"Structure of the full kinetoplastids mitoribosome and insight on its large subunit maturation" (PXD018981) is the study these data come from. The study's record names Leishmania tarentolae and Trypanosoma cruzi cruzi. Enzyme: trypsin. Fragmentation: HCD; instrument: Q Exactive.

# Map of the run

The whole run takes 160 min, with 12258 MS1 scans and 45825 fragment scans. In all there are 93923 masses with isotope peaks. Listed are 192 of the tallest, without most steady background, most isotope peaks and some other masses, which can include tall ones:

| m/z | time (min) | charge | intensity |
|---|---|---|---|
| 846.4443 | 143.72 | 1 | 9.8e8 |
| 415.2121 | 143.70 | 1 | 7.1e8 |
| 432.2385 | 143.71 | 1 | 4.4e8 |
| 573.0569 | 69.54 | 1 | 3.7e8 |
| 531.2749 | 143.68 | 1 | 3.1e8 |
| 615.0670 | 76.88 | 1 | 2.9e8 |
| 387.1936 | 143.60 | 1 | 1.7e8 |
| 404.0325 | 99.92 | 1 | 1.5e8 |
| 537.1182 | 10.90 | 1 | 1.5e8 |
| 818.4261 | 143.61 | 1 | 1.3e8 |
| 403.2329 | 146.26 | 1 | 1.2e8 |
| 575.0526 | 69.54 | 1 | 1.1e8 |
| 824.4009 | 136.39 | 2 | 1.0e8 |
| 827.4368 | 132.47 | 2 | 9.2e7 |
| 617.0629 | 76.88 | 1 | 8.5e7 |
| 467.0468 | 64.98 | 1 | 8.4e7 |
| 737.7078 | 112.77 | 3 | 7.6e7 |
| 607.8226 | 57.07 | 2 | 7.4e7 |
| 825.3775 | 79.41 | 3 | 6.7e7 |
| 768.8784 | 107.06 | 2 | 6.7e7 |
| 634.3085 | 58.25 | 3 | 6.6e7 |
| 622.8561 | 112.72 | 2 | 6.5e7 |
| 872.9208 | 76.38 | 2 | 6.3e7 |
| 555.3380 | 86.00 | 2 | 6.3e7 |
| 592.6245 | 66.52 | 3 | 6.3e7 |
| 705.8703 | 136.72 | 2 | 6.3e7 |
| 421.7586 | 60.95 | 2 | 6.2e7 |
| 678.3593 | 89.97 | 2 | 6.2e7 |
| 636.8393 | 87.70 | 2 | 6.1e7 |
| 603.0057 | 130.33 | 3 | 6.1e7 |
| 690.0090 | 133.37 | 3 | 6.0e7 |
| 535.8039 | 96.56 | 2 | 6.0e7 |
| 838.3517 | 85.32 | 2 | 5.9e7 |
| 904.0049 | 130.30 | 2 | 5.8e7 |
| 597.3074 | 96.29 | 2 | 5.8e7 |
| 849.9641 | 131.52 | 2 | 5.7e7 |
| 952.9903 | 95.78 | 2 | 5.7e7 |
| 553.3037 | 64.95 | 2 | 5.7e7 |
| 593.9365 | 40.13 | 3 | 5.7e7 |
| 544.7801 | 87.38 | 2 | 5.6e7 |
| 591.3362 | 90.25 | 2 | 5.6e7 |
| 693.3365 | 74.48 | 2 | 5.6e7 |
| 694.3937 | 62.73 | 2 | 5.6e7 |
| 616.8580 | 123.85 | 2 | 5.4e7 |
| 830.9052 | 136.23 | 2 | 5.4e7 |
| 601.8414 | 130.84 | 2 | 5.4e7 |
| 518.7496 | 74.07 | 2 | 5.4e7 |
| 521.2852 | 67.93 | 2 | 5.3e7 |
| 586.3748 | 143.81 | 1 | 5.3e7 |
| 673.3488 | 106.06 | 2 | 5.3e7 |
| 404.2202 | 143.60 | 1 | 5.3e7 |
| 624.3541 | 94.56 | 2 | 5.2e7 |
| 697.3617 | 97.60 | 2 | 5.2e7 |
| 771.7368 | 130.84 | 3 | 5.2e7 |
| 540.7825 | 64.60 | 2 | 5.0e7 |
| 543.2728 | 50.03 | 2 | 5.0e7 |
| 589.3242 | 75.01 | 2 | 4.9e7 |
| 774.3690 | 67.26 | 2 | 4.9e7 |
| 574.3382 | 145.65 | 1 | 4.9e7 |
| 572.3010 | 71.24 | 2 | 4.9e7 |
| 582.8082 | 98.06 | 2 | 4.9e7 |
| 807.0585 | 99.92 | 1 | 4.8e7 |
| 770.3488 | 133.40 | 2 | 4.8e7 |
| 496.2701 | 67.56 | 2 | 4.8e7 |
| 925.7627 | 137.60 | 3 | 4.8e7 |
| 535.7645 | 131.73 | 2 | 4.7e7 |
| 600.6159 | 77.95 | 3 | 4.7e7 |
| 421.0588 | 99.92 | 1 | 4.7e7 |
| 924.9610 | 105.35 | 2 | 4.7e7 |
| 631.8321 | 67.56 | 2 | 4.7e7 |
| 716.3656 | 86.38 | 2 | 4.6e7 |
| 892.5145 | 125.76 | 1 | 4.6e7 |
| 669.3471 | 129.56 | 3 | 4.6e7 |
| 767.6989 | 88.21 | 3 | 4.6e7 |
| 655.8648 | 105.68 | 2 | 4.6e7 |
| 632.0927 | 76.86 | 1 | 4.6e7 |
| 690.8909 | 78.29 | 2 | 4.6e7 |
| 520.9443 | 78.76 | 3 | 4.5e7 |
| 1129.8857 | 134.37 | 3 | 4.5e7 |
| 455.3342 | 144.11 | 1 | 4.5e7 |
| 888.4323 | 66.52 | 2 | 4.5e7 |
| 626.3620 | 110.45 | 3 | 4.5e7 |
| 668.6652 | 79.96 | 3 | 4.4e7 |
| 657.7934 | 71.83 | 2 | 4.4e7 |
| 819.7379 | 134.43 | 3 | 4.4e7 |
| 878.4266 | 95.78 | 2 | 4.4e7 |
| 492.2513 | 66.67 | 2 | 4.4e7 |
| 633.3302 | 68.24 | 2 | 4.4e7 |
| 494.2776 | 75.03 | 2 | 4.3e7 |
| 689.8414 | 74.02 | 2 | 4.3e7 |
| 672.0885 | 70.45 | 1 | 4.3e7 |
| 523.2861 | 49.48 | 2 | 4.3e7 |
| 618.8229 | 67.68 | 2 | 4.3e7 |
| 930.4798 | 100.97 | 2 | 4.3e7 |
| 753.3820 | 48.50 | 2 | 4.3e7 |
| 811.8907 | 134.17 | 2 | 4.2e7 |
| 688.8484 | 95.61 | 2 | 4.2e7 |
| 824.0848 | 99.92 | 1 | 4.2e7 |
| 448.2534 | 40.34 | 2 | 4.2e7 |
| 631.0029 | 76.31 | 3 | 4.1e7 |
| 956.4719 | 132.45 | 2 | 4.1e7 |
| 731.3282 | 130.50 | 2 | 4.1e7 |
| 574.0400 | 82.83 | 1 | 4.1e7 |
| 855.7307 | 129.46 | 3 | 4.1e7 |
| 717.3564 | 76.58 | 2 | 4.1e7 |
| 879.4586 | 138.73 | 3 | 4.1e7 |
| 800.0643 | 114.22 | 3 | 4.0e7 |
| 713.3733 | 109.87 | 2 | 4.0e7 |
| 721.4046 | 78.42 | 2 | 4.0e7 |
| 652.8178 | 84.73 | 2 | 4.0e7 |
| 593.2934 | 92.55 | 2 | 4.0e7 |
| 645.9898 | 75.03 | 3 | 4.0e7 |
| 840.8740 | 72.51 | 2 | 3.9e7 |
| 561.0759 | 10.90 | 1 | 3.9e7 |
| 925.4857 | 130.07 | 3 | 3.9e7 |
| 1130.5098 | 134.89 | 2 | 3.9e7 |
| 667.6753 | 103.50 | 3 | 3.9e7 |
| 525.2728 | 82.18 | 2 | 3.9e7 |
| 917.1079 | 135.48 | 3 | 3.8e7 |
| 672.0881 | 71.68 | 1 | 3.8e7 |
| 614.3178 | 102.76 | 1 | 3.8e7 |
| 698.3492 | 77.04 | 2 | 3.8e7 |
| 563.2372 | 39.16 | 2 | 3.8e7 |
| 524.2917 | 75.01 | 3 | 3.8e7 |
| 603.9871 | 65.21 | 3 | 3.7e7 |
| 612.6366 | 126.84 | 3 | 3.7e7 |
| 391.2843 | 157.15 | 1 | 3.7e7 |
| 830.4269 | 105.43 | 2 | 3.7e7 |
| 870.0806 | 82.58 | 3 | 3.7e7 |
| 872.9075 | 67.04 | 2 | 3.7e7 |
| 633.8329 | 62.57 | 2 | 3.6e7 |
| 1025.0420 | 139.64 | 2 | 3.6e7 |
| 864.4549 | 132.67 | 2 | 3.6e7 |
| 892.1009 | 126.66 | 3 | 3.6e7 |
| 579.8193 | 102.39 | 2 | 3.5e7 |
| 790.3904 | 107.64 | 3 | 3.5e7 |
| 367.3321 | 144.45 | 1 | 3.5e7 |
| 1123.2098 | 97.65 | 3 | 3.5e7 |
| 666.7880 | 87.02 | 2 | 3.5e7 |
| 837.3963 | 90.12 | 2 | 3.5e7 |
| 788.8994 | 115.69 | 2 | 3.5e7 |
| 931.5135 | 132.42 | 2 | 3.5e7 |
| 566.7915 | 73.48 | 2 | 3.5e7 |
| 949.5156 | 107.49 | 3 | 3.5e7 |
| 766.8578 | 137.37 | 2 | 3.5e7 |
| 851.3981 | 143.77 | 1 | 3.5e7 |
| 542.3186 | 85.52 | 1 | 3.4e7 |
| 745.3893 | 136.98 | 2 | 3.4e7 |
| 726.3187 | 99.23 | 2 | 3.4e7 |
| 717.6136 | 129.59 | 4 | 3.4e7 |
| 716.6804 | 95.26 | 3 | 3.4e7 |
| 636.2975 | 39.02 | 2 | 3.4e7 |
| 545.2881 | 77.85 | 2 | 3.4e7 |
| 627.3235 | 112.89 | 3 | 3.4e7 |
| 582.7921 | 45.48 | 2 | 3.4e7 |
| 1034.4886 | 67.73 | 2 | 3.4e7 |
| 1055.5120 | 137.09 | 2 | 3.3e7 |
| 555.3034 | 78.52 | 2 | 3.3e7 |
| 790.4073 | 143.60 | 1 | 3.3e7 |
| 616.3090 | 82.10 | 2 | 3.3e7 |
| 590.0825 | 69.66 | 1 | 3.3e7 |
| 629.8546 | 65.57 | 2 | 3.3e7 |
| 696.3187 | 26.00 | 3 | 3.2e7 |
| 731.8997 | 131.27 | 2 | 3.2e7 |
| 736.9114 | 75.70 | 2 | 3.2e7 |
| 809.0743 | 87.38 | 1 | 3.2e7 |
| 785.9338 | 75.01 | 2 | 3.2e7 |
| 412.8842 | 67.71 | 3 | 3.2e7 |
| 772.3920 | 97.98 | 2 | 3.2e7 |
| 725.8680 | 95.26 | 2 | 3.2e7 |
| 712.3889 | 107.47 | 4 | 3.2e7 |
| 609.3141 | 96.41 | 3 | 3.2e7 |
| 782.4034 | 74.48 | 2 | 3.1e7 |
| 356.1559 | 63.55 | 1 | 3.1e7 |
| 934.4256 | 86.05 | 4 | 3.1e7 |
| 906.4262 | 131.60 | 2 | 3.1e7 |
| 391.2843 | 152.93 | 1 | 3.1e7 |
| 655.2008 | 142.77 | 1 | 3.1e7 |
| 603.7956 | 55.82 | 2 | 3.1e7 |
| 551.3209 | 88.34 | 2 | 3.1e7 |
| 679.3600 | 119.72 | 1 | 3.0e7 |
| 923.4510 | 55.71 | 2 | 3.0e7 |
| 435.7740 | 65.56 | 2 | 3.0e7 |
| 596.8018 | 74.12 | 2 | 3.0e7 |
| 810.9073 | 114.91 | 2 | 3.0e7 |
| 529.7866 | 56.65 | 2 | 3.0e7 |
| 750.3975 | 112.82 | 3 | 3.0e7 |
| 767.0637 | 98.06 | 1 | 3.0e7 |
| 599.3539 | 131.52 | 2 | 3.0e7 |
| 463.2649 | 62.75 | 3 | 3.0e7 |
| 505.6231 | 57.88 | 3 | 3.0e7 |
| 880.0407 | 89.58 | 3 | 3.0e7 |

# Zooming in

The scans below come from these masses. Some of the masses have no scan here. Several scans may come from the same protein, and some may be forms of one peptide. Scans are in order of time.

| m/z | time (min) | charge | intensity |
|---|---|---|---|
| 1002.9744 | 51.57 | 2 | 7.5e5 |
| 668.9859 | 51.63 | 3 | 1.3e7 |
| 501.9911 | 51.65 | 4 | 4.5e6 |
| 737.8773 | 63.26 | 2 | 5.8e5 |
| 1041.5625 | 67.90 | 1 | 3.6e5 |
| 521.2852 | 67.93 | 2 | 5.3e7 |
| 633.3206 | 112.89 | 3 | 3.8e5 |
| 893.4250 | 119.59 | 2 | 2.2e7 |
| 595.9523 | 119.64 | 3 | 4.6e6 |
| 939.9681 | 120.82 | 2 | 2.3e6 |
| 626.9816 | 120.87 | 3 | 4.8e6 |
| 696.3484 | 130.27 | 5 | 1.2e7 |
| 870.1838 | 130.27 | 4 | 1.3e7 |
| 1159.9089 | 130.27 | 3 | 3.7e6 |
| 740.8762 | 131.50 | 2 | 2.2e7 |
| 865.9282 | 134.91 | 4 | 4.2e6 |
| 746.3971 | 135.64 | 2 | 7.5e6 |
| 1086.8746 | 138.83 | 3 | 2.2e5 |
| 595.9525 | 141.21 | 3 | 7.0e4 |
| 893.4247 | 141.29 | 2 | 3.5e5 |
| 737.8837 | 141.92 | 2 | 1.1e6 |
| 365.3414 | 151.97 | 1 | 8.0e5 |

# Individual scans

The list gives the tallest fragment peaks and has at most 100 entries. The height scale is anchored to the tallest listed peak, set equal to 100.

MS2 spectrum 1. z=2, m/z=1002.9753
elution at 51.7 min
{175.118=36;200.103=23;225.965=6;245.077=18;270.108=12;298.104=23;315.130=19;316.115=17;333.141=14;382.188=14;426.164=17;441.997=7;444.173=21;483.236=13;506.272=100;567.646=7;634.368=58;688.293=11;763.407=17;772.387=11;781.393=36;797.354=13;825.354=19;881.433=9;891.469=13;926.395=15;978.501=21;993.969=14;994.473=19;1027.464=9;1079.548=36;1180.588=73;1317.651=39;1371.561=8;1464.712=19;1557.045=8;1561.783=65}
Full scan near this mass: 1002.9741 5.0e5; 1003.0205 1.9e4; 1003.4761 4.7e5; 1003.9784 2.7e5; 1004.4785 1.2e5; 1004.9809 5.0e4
Fragment assignments: 175.12 y1, 200.10 int. AQ, 245.08 b2, 298.10 b3-H2O, 315.13 int. DAQ, 316.12 b3, 382.19 int. PFH, 426.16 b4-H2O, 444.17 b4, 483.24 int. PFHT, 506.27 y4, 634.37 y5, 688.29 b6, 763.41 y6, 772.39 y13-H2O++, 781.39 y13++, 797.35 a7, 825.35 b7, 891.47 y7, 926.40 b8, 978.50 y8, 993.97 precursor-H2O++, 994.47 precursor-NH3++, 1079.55 y9, 1180.59 y10, 1317.65 y11, 1464.71 y12, 1561.78 y13
Plausible peptides: {"EDAQPFHTTSQEKPAYR": 0.99}

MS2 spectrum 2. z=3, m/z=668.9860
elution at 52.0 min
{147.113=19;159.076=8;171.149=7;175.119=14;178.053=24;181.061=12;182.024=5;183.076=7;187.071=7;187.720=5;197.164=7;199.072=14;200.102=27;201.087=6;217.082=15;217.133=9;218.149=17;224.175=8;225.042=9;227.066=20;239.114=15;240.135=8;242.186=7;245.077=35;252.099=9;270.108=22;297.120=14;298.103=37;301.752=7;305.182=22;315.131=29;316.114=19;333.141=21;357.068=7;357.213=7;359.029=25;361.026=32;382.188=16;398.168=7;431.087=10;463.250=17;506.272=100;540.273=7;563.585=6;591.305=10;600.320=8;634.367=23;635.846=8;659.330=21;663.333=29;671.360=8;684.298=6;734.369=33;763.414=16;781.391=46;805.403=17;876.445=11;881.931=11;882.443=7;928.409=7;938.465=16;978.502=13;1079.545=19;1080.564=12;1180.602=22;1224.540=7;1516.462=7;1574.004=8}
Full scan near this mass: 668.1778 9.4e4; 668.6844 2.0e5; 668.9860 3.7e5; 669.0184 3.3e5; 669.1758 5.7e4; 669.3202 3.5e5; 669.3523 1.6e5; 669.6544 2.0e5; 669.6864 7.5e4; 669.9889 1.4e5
The same neutral mass as scan 1, at another charge and at about the same time. Recurring here: that scan's y1, y4, y5, y6, y8, y9, y10 and y13++.
Fragment assignments: 175.12 y1, 217.08 a2, 227.07 b2-H2O, 245.08 b2, 298.10 b3-H2O, 315.13 int. DAQ, 316.11 b3, 382.19 int. PFH, 506.27 y4, 540.27 y9++, 634.37 y5, 659.33 y11++, 763.41 y6, 781.39 y13++, 978.50 y8, 1079.55 y9, 1180.60 y10, 1224.54 b11-H2O
Plausible peptides: {"EDAQPFHTTSQEKPAYR": 0.99}

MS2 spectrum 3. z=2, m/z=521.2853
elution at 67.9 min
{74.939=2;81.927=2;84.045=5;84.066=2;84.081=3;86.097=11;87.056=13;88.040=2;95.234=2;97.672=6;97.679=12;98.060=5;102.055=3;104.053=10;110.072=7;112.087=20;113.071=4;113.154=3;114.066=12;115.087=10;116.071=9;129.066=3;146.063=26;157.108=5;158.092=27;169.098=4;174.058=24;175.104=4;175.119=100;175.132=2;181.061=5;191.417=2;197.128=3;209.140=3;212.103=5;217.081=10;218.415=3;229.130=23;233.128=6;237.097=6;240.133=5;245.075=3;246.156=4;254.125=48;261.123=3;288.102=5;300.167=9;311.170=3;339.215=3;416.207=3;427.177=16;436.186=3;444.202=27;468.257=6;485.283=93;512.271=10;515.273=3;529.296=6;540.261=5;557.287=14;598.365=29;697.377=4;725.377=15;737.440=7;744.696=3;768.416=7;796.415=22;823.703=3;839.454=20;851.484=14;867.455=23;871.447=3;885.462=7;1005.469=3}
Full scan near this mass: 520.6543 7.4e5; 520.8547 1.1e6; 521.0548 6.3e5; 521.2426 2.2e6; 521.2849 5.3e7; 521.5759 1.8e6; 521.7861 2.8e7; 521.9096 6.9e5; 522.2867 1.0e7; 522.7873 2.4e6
Fragment assignments: 86.10 imm(L/I), 87.06 imm(N), 104.05 imm(M), 112.09 imm(R-NH3), 146.06 a1, 157.11 y1-H2O, 158.09 y1-NH3, 169.10 int. PA, 174.06 b1, 175.12 y1, 229.13 y2-NH3, 240.13 int. PAA, 246.16 y2, 288.10 b2, 300.17 y3-NH3, 311.17 int. PAAA, 416.21 a3, 427.18 b3-NH3, 444.20 b3, 468.26 y5-NH3, 485.28 y5, 529.30 a4, 540.26 b4-NH3, 557.29 b4, 598.37 y6, 697.38 a6, 725.38 b6, 737.44 y7-NH3, 768.42 a7, 796.42 b7, 839.45 a8, 851.48 y8-NH3, 867.46 b8
Plausible peptides: {"(+42.01)-MNRIPAAAR": 0.99}

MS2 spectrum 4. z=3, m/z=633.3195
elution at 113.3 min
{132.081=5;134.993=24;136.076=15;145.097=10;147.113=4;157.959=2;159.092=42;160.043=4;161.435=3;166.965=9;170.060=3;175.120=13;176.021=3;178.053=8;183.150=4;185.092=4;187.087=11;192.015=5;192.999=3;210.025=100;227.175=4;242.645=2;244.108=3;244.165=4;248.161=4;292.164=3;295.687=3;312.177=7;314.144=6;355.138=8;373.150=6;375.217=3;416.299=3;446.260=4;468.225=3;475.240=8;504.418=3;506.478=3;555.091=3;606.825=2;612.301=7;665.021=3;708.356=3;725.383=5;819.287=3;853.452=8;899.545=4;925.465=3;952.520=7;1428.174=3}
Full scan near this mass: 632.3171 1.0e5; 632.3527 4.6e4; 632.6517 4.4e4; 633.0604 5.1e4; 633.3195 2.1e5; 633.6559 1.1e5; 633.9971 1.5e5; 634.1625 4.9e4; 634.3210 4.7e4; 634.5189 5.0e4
Fragment assignments: 136.08 imm(Y), 159.09 imm(W), 175.12 y1, 312.18 y2, 314.14 int. GQQ, 355.14 b3-H2O, 373.15 b3, 468.23 b4-H2O, 475.24 y3, 612.30 y4, 708.36 y5-NH3, 725.38 y5, 853.45 y6, 952.52 y7
Plausible peptides: {"EGWLFGQQVQLHYHR": 0.99}

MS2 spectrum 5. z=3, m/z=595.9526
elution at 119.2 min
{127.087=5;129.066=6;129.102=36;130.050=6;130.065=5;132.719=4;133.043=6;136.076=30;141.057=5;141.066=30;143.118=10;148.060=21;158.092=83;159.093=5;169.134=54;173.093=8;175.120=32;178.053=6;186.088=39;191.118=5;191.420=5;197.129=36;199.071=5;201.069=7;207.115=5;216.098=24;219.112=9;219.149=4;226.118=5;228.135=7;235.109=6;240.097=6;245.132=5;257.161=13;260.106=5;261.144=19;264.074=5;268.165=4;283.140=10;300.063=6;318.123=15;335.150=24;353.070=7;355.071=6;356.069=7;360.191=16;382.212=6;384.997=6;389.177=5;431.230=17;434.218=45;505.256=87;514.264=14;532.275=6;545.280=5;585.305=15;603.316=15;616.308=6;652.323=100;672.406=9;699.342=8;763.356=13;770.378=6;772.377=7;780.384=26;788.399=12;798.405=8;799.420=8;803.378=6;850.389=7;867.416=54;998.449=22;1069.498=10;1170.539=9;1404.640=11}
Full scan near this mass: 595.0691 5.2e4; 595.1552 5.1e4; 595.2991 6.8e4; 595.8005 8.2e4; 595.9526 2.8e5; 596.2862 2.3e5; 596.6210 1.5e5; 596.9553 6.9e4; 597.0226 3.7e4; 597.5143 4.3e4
Fragment assignments: 133.04 imm(C(cam)), 136.08 imm(Y), 158.09 a2, 169.13 int. PV-CO, 173.09 int. AT, 175.12 y1, 186.09 b2, 191.12 int. FA-CO, 197.13 int. PV, 207.12 int. YA-CO, 216.10 int. SQ, 219.11 int. FA, 235.11 int. YA, 260.11 int. VC(+57.02), 268.17 int. APV, 283.14 b3, 318.12 y2-NH3, 335.15 y2, 360.19 int. PVY, 382.21 b4, 431.23 int. APVY, 434.22 y3, 505.26 y4, 532.28 int. PVYAT, 603.32 int. PVYATA, 616.31 b6, 652.32 y5, 699.34 b7-H2O, 763.36 y6-NH3, 770.38 b8-H2O, 780.38 y6, 788.40 b8, 850.39 y7-NH3, 867.42 y7, 998.45 y8, 1069.50 y9, 1170.54 y10, 1404.64 y12
Plausible peptides: {"NAPVYATAMSQFAVC(+57.02)R": 0.99}

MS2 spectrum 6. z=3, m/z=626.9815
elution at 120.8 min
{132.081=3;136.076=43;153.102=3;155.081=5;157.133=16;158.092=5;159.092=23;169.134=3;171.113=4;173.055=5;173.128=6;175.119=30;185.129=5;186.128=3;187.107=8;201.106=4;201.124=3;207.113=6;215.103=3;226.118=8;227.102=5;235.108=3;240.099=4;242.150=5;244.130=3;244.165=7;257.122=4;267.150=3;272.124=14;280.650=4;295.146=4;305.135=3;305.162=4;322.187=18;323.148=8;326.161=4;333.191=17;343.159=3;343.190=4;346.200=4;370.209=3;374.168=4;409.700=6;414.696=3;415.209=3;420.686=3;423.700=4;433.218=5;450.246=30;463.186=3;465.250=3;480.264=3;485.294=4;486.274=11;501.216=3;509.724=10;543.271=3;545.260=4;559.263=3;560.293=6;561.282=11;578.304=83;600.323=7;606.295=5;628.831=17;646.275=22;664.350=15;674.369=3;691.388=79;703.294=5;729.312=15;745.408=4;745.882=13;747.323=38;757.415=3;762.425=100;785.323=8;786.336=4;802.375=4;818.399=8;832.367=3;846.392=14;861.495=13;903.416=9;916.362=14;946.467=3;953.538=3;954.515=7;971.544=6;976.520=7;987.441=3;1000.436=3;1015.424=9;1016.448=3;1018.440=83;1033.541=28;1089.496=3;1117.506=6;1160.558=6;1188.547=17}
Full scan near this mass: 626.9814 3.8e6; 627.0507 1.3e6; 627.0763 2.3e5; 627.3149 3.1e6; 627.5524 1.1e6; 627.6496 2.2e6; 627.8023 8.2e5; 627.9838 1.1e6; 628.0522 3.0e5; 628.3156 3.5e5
Fragment assignments: 157.13 int. AI-CO, 158.09 y1-NH3, 159.09 imm(W), 171.11 int. VA, 173.06 int. GD, 173.13 int. TV-CO, 175.12 y1, 185.13 int. AI, 187.11 int. DV-CO, 201.12 int. TV, 215.10 int. DV, 242.15 int. IQ, 257.12 b4-H2O++, 272.12 int. VGD, 305.16 y2-NH3, 322.19 y2, 326.16 b2-NH3, 343.16 int. GDVA, 343.19 b2, 346.20 y5++, 370.21 int. IQQ, 374.17 b6++, 414.70 b7-H2O++, 423.70 b7++, 433.22 y3-NH3, 450.25 y3, 501.22 b9-NH3++, 509.72 b9++, 559.26 b10++, 560.29 y4-H2O, 561.28 y4-NH3, 578.30 y4, 646.28 b5, 691.39 y5, 729.31 b6-H2O, 747.32 b6, 762.43 y6, 818.40 a7, 846.39 b7, 861.50 y7, 903.42 b8, 976.52 y8, 1000.44 b9-H2O, 1018.44 b9, 1033.54 y9, 1117.51 b10, 1160.56 a11, 1188.55 b11
Plausible peptides: {"WRMGDTVGDVAIQQFR": 0.99}
Apparently also in the isolation window: GQHPSYDMVYAGPMPEIFPGRR, 4+, precursor 627.05. Ions: 323.15 b3, 485.29 y4, 785.32 b7, 916.36 b8, 971.54 y8, 1015.42 b9

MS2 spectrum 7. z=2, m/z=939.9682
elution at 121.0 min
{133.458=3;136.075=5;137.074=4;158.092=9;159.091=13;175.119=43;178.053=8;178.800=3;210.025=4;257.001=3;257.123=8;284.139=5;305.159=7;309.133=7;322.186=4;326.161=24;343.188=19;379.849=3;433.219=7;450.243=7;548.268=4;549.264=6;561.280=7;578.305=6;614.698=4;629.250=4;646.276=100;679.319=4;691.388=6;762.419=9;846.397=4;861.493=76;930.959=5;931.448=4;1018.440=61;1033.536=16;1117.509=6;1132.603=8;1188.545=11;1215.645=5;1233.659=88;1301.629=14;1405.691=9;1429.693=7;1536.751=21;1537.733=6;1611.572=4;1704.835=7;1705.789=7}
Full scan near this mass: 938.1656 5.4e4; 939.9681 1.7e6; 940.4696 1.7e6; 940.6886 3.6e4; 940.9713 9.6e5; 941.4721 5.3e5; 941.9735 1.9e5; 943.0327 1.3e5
The same neutral mass as scan 6, at another charge and at about the same time. Recurring here: scan 6's y1, y2, y3, y4, y5, y6, y7 and y9.
Fragment assignments: 158.09 y1-NH3, 159.09 imm(W), 175.12 y1, 257.12 int. QQ, 305.16 y2-NH3, 322.19 y2, 326.16 b2-NH3, 343.19 b2, 433.22 y3-NH3, 450.24 y3, 561.28 y4-NH3, 578.31 y4, 629.25 b5-NH3, 646.28 b5, 691.39 y5, 762.42 y6, 846.40 b7, 861.49 y7, 930.96 precursor-H2O++, 931.45 precursor-NH3++, 1018.44 b9, 1033.54 y9, 1117.51 b10, 1132.60 y10, 1188.55 b11, 1215.65 y11-H2O, 1233.66 y11, 1301.63 b12, 1405.69 y13, 1429.69 b13, 1536.75 y14
Plausible peptides: {"WRMGDTVGDVAIQQFR": 0.99}

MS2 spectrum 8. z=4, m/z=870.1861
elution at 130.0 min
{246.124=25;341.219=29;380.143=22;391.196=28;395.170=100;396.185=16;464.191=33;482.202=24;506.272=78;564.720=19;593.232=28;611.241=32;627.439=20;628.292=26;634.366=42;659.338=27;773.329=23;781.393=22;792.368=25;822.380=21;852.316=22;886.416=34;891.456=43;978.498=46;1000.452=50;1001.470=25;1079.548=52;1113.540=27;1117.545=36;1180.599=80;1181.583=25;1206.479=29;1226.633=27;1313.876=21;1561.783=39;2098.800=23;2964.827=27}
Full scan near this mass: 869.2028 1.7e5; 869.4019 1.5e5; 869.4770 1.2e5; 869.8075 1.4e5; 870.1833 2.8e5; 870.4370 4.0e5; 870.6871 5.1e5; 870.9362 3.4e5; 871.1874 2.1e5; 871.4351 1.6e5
Against scan 2, this peptide measures about 1472.78 Da heavier. Shared peaks include scan 2's y4, y5, y8, y9, y10, y11++ and y13++.
Fragment assignments: 341.22 int. INL, 380.14 int. SEY, 391.20 int. YIN, 395.17 b3-NH3, 482.20 b4-NH3, 506.27 y4, 611.24 b5-NH3, 634.37 y5, 659.34 y11++, 773.33 b6-H2O, 781.39 y13++, 886.42 b7-H2O, 891.46 y7, 978.50 y8, 1000.45 b8-H2O, 1079.55 y9, 1113.54 b9-H2O, 1117.55 y19++, 1180.60 y10, 1226.63 b10-H2O, 1561.78 y13
Plausible peptides: {"QPWSEYINLLTKEDAQPFHTTSQEKPAYR": 0.90}

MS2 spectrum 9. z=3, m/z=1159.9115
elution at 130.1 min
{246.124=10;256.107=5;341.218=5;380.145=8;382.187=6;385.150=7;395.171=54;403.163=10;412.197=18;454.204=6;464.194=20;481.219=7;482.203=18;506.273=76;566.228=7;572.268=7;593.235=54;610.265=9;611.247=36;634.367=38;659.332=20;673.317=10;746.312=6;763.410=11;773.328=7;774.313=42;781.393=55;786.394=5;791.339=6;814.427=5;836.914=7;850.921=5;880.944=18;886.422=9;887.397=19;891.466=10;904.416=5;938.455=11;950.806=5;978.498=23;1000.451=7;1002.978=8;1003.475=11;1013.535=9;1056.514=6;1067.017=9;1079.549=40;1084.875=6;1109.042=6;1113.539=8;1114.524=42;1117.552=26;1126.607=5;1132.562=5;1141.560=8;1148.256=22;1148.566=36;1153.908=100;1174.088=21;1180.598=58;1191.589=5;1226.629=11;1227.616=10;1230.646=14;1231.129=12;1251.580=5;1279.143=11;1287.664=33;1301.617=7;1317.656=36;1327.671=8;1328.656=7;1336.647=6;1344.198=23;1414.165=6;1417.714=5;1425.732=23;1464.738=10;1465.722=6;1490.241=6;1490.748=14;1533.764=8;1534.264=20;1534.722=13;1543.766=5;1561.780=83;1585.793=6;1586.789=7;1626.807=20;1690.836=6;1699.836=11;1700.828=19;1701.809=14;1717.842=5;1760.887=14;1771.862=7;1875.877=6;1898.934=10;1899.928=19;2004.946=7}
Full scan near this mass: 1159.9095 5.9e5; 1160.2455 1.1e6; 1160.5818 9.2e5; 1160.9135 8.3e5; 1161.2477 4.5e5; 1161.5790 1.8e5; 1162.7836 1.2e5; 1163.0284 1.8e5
Same neutral mass as scan 8, in a different charge state and at about the same time. The peaks in common include scan 8's y7, y8, y9, y10, y11++, y13, y13++ and y19++.
Fragment assignments: 341.22 int. INL, 380.15 int. SEY, 382.19 int. PFH, 385.15 int. WSE-H2O, 395.17 b3-NH3, 403.16 int. WSE, 412.20 b3, 481.22 b4-H2O, 482.20 b4-NH3, 506.27 y4, 566.23 int. WSEY, 610.27 b5-H2O, 611.25 b5-NH3, 634.37 y5, 659.33 y11++, 763.41 y6, 773.33 b6-H2O, 774.31 b6-NH3, 781.39 y13++, 791.34 b6, 836.91 y14-NH3++, 850.92 b14-NH3++, 880.94 y15++, 886.42 b7-H2O, 887.40 b7-NH3, 891.47 y7, 904.42 b7, 938.46 y16++, 978.50 y8, 1000.45 b8-H2O, 1002.98 y17++, 1003.48 y17++ M+1, 1067.02 y18++, 1079.55 y9, 1084.88 y27+++, 1109.04 y19-NH3++, 1113.54 b9-H2O, 1114.52 b9-NH3, 1117.55 y19++, 1153.91 precursor-H2O+++, 1174.09 y20++, 1180.60 y10, 1191.59 b20-NH3++, 1226.63 b10-H2O, 1227.62 b10-NH3, 1230.65 y21++, 1279.14 y22-NH3++, 1287.66 y22++, 1317.66 y11, 1327.67 b11-H2O, 1328.66 b11-NH3, 1344.20 y23++, 1414.17 b24-NH3++, 1425.73 y24++, 1464.74 y12, 1490.24 y25++, 1490.75 y25++ M+1, 1533.76 y26++, 1534.26 y26++ M+1, 1543.77 y13-H2O, 1561.78 y13, 1585.79 b13-NH3, 1586.79 b13-NH3 M+1, 1626.81 y27++, 1699.84 b14-H2O, 1700.83 b14-NH3, 1717.84 b14, 1760.89 y15, 1771.86 b15-NH3, 1898.93 b16-H2O, 1899.93 b16-NH3, 2004.95 y17
Plausible peptides: {"QPWSEYINLLTKEDAQPFHTTSQEKPAYR": 0.99}

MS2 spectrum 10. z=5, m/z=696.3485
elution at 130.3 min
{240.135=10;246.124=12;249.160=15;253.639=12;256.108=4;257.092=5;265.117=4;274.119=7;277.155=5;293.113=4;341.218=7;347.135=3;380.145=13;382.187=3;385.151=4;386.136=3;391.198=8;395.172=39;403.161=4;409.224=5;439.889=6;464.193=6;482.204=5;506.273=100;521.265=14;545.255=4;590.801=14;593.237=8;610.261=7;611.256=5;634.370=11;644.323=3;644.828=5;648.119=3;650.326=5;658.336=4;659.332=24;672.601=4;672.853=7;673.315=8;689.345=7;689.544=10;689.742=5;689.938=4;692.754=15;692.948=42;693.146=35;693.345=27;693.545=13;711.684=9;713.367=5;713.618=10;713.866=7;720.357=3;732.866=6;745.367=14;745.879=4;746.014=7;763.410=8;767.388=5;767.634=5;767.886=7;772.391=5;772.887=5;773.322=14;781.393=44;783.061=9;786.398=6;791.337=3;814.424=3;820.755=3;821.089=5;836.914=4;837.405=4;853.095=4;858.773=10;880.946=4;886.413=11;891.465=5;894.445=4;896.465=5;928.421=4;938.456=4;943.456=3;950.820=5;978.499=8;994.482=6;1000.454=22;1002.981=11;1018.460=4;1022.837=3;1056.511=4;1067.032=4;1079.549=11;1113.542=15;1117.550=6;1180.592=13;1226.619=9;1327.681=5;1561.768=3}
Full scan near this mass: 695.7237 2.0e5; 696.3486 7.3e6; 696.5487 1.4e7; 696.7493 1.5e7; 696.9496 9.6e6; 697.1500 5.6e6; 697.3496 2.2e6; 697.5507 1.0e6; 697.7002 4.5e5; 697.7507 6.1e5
Same neutral mass as scan 9, at another charge and at about the same time. The peaks in common include scan 9's y11++, y13, y13++, y15++, y16++, y17++, y18++ and y19++.
Fragment assignments: 246.12 int. WS-CO, 249.16 int. YI-CO, 253.64 y4++, 256.11 int. WS-H2O, 265.12 int. EY-CO, 274.12 int. WS, 277.16 int. YI, 293.11 int. EY, 341.22 int. INL, 380.15 int. SEY, 382.19 int. PFH, 385.15 int. WSE-H2O, 391.20 int. YIN, 395.17 b3-NH3, 403.16 int. WSE, 409.22 y3, 439.89 y11+++, 482.20 b4-NH3, 506.27 y4, 521.27 y13+++, 590.80 y10++, 610.26 b5-H2O, 611.26 b5-NH3, 634.37 y5, 650.33 y11-H2O++, 659.33 y11++, 692.75 precursor-H2O^5, 692.95 precursor-NH3^5, 693.15 precursor-NH3^5 M+1, 693.35 precursor-NH3^5 M+2, 693.55 precursor-NH3^5 M+3, 711.68 y18+++, 732.87 y12++, 745.37 y19+++, 763.41 y6, 772.39 y13-H2O++, 772.89 y13-NH3++, 773.32 b6-H2O, 781.39 y13++, 783.06 y20+++, 791.34 b6, 820.76 y21+++, 821.09 y21+++ M+1, 836.91 y14-NH3++, 858.77 y22+++, 880.95 y15++, 886.41 b7-H2O, 891.47 y7, 896.47 y23+++, 938.46 y16++, 950.82 y24+++, 978.50 y8, 1000.45 b8-H2O, 1002.98 y17++, 1018.46 b8, 1022.84 y26+++, 1067.03 y18++, 1079.55 y9, 1113.54 b9-H2O, 1117.55 y19++, 1180.59 y10, 1226.62 b10-H2O, 1327.68 b11-H2O, 1561.77 y13
Plausible peptides: {"QPWSEYINLLTKEDAQPFHTTSQEKPAYR": 0.99}

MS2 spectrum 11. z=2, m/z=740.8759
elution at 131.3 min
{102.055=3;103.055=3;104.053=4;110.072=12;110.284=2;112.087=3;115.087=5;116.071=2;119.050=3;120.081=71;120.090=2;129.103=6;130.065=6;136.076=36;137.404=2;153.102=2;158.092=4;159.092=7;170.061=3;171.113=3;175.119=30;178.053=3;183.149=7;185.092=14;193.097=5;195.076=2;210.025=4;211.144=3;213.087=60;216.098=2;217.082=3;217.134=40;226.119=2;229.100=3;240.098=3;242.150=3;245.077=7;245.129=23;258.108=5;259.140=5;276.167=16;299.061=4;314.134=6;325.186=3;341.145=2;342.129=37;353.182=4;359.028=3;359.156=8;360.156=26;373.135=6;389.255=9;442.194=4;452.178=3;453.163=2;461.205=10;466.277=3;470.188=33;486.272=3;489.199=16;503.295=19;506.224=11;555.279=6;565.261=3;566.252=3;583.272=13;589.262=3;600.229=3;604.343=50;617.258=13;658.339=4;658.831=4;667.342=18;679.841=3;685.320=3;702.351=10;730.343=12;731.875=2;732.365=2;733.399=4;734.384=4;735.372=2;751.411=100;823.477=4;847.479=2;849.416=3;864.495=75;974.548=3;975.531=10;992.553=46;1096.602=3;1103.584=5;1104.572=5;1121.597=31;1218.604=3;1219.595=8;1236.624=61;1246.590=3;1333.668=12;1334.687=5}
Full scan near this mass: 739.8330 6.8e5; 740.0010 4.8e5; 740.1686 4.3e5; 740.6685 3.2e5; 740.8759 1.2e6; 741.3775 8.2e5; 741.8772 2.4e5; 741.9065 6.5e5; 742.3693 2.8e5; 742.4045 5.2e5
Fragment assignments: 102.06 imm(E), 112.09 imm(R-NH3), 120.08 imm(F), 158.09 y1-NH3, 175.12 y1, 185.09 int. PD-CO, 213.09 int. PD, 216.10 int. TN, 217.08 int. DE-CO, 217.13 a2, 240.10 int. EQ-H2O, 242.15 int. QL, 245.08 int. DE, 245.13 b2, 258.11 int. EQ, 259.14 y2-NH3, 276.17 y2, 342.13 int. PDE, 360.16 b3, 373.14 int. DEQ, 389.26 y3, 461.21 a4, 470.19 int. PDEQ, 486.27 y4-NH3, 489.20 b4, 503.30 y4, 583.27 int. PDEQL, 589.26 a5, 600.23 b5-NH3, 604.34 y5, 617.26 b5, 658.34 y11-H2O++, 658.83 y11-NH3++, 667.34 y11++, 702.35 a6, 730.34 b6, 731.88 precursor-H2O++, 732.37 precursor-NH3++, 733.40 y6-H2O, 734.38 y6-NH3, 751.41 y6, 864.50 y7, 974.55 y8-H2O, 975.53 y8-NH3, 992.55 y8, 1103.58 y9-H2O, 1104.57 y9-NH3, 1121.60 y9, 1218.60 y10-H2O, 1219.60 y10-NH3, 1236.62 y10, 1333.67 y11
Plausible peptides: {"FPDEQLFTNLTR": 0.99}

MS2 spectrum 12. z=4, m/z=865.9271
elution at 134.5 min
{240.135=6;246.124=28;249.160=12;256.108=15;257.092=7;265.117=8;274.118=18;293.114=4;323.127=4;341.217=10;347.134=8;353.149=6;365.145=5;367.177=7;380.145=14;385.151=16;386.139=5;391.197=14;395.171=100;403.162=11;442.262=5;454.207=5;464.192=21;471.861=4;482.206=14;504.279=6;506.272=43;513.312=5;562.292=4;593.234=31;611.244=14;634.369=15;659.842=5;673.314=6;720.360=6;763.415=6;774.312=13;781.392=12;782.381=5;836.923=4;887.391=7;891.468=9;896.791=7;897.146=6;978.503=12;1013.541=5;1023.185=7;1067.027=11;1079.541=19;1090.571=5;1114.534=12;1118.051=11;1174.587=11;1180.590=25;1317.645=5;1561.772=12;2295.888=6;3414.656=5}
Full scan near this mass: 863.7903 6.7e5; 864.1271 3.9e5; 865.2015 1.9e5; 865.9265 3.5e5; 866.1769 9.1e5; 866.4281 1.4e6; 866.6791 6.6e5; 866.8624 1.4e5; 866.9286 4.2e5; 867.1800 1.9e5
Relative to scan 10, the neutral mass is about 17.03 Da lighter. Shared peaks include that scan's y6, y7, y8, y9, y10, y13, y13++ and y18++. Shifted by that mass: that scan's b6 to 774.31.
Fragment assignments: 246.12 int. WS-CO, 256.11 int. WS-H2O, 265.12 int. EY-CO, 274.12 int. WS, 293.11 int. EY, 341.22 int. INL, 367.18 a3, 380.15 int. SEY, 385.15 int. WSE-H2O, 391.20 int. YIN, 395.17 b3, 403.16 int. WSE, 454.21 a4, 464.19 b4-H2O, 482.21 b4, 504.28 int. YINL, 506.27 y4, 593.23 b5-H2O, 611.24 b5, 634.37 y5, 720.36 b12-NH3++, 763.42 y6, 774.31 b6, 781.39 y13++, 836.92 y14-NH3++, 887.39 b7, 891.47 y7, 978.50 y8, 1067.03 y18++, 1079.54 y9, 1114.53 b9, 1180.59 y10, 1317.65 y11, 1561.77 y13
Plausible peptides: {"(-17.03)-QPWSEYINLLTKEDAQPFHTTSQEKPAYR": 0.99}

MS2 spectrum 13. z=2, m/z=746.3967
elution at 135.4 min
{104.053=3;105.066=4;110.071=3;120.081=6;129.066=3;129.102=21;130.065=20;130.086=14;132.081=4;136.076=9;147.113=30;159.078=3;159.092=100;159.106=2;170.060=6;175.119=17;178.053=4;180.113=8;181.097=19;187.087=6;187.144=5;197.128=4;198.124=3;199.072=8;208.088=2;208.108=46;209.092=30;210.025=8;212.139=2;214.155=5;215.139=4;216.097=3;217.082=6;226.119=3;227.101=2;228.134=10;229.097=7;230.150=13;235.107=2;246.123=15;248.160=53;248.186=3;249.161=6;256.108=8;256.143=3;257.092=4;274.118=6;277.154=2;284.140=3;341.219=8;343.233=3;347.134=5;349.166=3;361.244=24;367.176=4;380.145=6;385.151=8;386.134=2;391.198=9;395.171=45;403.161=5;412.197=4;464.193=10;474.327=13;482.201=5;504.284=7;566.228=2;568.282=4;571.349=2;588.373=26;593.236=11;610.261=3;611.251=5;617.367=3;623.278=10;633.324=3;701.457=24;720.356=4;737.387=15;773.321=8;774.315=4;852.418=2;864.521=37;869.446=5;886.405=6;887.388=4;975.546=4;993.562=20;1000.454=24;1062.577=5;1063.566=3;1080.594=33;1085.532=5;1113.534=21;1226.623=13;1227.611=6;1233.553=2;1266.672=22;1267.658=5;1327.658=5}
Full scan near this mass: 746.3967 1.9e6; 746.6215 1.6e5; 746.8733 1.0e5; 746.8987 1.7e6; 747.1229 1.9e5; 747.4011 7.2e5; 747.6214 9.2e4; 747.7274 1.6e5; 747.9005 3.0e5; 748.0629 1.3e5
Fragment assignments: 129.10 y1-H2O, 130.09 y1-NH3, 136.08 imm(Y), 147.11 y1, 159.09 imm(W), 187.14 int. LT-CO, 197.13 int. LT-H2O, 198.12 a2, 199.07 int. SE-H2O, 208.11 b2-H2O, 209.09 b2-NH3, 215.14 int. LT, 217.08 int. SE, 226.12 b2, 228.13 int. IN, 230.15 y2-H2O, 246.12 int. WS-CO, 248.16 y2, 249.16 int. YI-CO, 256.11 int. WS-H2O, 256.14 int. PW-CO, 274.12 int. WS, 277.15 int. YI, 284.14 int. PW, 341.22 int. INL, 343.23 y3-H2O, 361.24 y3, 380.15 int. SEY, 385.15 int. WSE-H2O, 391.20 int. YIN, 395.17 b3-NH3, 403.16 int. WSE, 412.20 b3, 474.33 y4, 482.20 b4-NH3, 504.28 int. YINL, 566.23 int. WSEY, 571.35 y5-NH3, 588.37 y5, 610.26 b5-H2O, 611.25 b5-NH3, 701.46 y6, 737.39 precursor-H2O++, 773.32 b6-H2O, 774.32 b6-NH3, 864.52 y7, 886.41 b7-H2O, 887.39 b7-NH3, 975.55 y8-H2O, 993.56 y8, 1000.45 b8-H2O, 1062.58 y9-H2O, 1063.57 y9-NH3, 1080.59 y9, 1113.53 b9-H2O, 1226.62 b10-H2O, 1227.61 b10-NH3, 1266.67 y10, 1327.66 b11-H2O
Plausible peptides: {"QPWSEYINLLTK": 0.99}

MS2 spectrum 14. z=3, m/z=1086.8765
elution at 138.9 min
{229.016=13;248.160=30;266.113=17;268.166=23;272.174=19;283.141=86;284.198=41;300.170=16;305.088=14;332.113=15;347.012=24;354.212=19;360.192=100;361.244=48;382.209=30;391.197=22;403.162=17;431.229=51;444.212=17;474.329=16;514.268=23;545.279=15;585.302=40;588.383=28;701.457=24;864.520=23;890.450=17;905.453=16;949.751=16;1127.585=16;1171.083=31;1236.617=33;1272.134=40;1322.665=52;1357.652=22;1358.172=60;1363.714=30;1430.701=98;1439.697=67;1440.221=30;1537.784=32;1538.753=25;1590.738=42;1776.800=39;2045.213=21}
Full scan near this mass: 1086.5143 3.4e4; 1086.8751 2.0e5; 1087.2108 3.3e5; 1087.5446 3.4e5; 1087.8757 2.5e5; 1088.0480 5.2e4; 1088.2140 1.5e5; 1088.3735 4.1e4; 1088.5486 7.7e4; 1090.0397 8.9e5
Compared with scan 13, the neutral mass is about 1766.83 Da heavier. Recurring here: scan 13's y2, y3, y4, y6 and y7.
Fragment assignments: 248.16 y2, 266.11 b3-NH3, 268.17 int. APV, 283.14 b3, 354.21 a4, 360.19 int. PVY, 361.24 y3, 382.21 b4, 391.20 int. YIN, 403.16 int. WSE, 431.23 int. APVY, 474.33 y4, 701.46 y6, 864.52 y7, 1363.71 y11, 1430.70 y24-NH3++
Plausible peptides: {"NAPVYATAMSQFAVC(+57.02)RQPWSEYINLLTK": 0.90}

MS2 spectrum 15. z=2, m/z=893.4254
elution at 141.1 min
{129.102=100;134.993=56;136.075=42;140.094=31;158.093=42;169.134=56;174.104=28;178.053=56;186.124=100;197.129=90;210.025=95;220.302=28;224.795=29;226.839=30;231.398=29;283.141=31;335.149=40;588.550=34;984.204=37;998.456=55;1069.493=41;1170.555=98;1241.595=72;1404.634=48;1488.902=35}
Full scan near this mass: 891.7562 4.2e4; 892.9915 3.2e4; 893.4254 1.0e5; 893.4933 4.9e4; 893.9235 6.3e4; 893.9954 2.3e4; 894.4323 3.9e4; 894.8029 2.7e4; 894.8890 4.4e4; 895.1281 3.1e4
The same neutral mass as scan 5, at another charge, but 22 min later. Recurring here: scan 5's b3, y2, y8, y9, y10 and y12.
Fragment assignments: 136.08 imm(Y), 158.09 a2, 283.14 b3, 335.15 y2, 998.46 y8, 1069.49 y9, 1170.56 y10, 1241.60 y11, 1404.63 y12
Plausible peptides: {"NAPVYATAMSQFAVC(+57.02)R": 0.90}

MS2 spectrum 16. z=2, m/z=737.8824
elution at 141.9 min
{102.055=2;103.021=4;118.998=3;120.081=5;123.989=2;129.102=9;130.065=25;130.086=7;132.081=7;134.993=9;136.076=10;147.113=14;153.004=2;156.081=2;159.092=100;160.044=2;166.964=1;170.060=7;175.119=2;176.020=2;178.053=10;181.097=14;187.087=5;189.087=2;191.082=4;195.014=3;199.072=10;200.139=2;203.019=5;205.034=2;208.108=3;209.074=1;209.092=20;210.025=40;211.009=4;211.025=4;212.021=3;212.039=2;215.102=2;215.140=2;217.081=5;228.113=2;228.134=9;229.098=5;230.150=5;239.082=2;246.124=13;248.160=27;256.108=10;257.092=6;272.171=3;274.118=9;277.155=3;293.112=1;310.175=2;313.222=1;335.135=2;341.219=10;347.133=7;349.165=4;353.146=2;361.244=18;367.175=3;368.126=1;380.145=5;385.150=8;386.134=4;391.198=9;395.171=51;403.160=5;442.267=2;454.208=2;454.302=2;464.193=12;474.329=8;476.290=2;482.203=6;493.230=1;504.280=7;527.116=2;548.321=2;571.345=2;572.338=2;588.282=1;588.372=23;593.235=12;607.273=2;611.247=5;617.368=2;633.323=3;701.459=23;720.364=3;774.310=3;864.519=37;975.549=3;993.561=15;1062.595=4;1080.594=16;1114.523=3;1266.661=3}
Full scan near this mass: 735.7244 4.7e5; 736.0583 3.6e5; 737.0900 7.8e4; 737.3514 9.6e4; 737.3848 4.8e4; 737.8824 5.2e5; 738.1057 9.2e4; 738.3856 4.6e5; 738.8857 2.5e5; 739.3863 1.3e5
Against scan 13, this peptide measures about 17.03 Da lighter. Recurring here: that scan's y2, y3, y4, y5, y6, y7, y8 and y9. Shifted by that mass: that scan's b2 to 209.09, b3 to 395.17.
Fragment assignments: 102.06 imm(E), 129.10 y1-H2O, 130.09 y1-NH3, 136.08 imm(Y), 147.11 y1, 159.09 imm(W), 181.10 a2, 189.09 int. SE-CO, 191.08 b2-H2O, 199.07 int. SE-H2O, 200.14 int. IN-CO, 209.09 b2, 215.14 int. LT, 217.08 int. SE, 228.13 int. IN, 230.15 y2-H2O, 246.12 int. WS-CO, 248.16 y2, 256.11 int. WS-H2O, 274.12 int. WS, 277.16 int. YI, 293.11 int. EY, 341.22 int. INL, 361.24 y3, 367.18 a3, 380.15 int. SEY, 385.15 int. WSE-H2O, 391.20 int. YIN, 395.17 b3, 403.16 int. WSE, 442.27 int. NLLT, 454.21 a4, 454.30 int. INLL, 464.19 b4-H2O, 474.33 y4, 482.20 b4, 493.23 int. SEYI, 504.28 int. YINL, 571.35 y5-NH3, 588.37 y5, 593.24 b5-H2O, 611.25 b5, 701.46 y6, 774.31 b6, 864.52 y7, 975.55 y8-H2O, 993.56 y8, 1080.59 y9, 1114.52 b9
Plausible peptides: {"(-17.03)-QPWSEYINLLTK": 0.99}

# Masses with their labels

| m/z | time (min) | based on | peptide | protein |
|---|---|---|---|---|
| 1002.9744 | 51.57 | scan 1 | EDAQPFHTTSQEKPAYR | Mitochondrial ribosomal protein S18 (A0A640KWC9) |
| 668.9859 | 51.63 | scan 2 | EDAQPFHTTSQEKPAYR | Mitochondrial ribosomal protein S18 (A0A640KWC9) |
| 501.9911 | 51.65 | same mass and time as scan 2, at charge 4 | EDAQPFHTTSQEKPAYR | Mitochondrial ribosomal protein S18 (A0A640KWC9) |
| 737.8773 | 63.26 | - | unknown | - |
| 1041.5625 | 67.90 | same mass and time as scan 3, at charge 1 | (+42.01)-MNRIPAAAR | Mitochondrial ribosomal protein S18 (A0A640KWC9) |
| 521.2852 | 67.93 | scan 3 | (+42.01)-MNRIPAAAR | Mitochondrial ribosomal protein S18 (A0A640KWC9) |
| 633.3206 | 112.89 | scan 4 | EGWLFGQQVQLHYHR | Mitochondrial ribosomal protein S18 (A0A640KWC9) |
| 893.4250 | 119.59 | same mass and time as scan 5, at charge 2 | NAPVYATAMSQFAVC(+57.02)R | Mitochondrial ribosomal protein S18 (A0A640KWC9) |
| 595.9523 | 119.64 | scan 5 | NAPVYATAMSQFAVC(+57.02)R | Mitochondrial ribosomal protein S18 (A0A640KWC9) |
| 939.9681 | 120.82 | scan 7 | WRMGDTVGDVAIQQFR | Mitochondrial ribosomal protein S18 (A0A640KWC9) |
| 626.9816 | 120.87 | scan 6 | WRMGDTVGDVAIQQFR | Mitochondrial ribosomal protein S18 (A0A640KWC9) |
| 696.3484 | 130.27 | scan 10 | QPWSEYINLLTKEDAQPFHTTSQEKPAYR | Mitochondrial ribosomal protein S18 (A0A640KWC9) |
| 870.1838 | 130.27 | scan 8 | QPWSEYINLLTKEDAQPFHTTSQEKPAYR | Mitochondrial ribosomal protein S18 (A0A640KWC9) |
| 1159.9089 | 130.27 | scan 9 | QPWSEYINLLTKEDAQPFHTTSQEKPAYR | Mitochondrial ribosomal protein S18 (A0A640KWC9) |
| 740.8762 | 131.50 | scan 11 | FPDEQLFTNLTR | Mitochondrial ribosomal protein S18 (A0A640KWC9) |
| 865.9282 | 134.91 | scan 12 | (-17.03)-QPWSEYINLLTKEDAQPFHTTSQEKPAYR | Mitochondrial ribosomal protein S18 (A0A640KWC9) |
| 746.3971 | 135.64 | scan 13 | QPWSEYINLLTK | Mitochondrial ribosomal protein S18 (A0A640KWC9) |
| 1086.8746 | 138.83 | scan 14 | NAPVYATAMSQFAVC(+57.02)RQPWSEYINLLTK | Mitochondrial ribosomal protein S18 (A0A640KWC9) |
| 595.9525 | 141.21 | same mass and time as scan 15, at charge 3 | NAPVYATAMSQFAVC(+57.02)R | Mitochondrial ribosomal protein S18 (A0A640KWC9) |
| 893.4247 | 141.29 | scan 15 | NAPVYATAMSQFAVC(+57.02)R | Mitochondrial ribosomal protein S18 (A0A640KWC9) |
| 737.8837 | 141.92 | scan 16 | (-17.03)-QPWSEYINLLTK | Mitochondrial ribosomal protein S18 (A0A640KWC9) |
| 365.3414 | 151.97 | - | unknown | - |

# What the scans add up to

- Scans 1, 2, 3, 4, 5, 6, 7, 8, 9, 10, 11, 12, 13, 14, 15 and 16: 9 peptides of Mitochondrial ribosomal protein S18 (LtaPh_3623400, A0A640KWC9). These scans cover residues 1-54 and 61-103 of its 325 residues.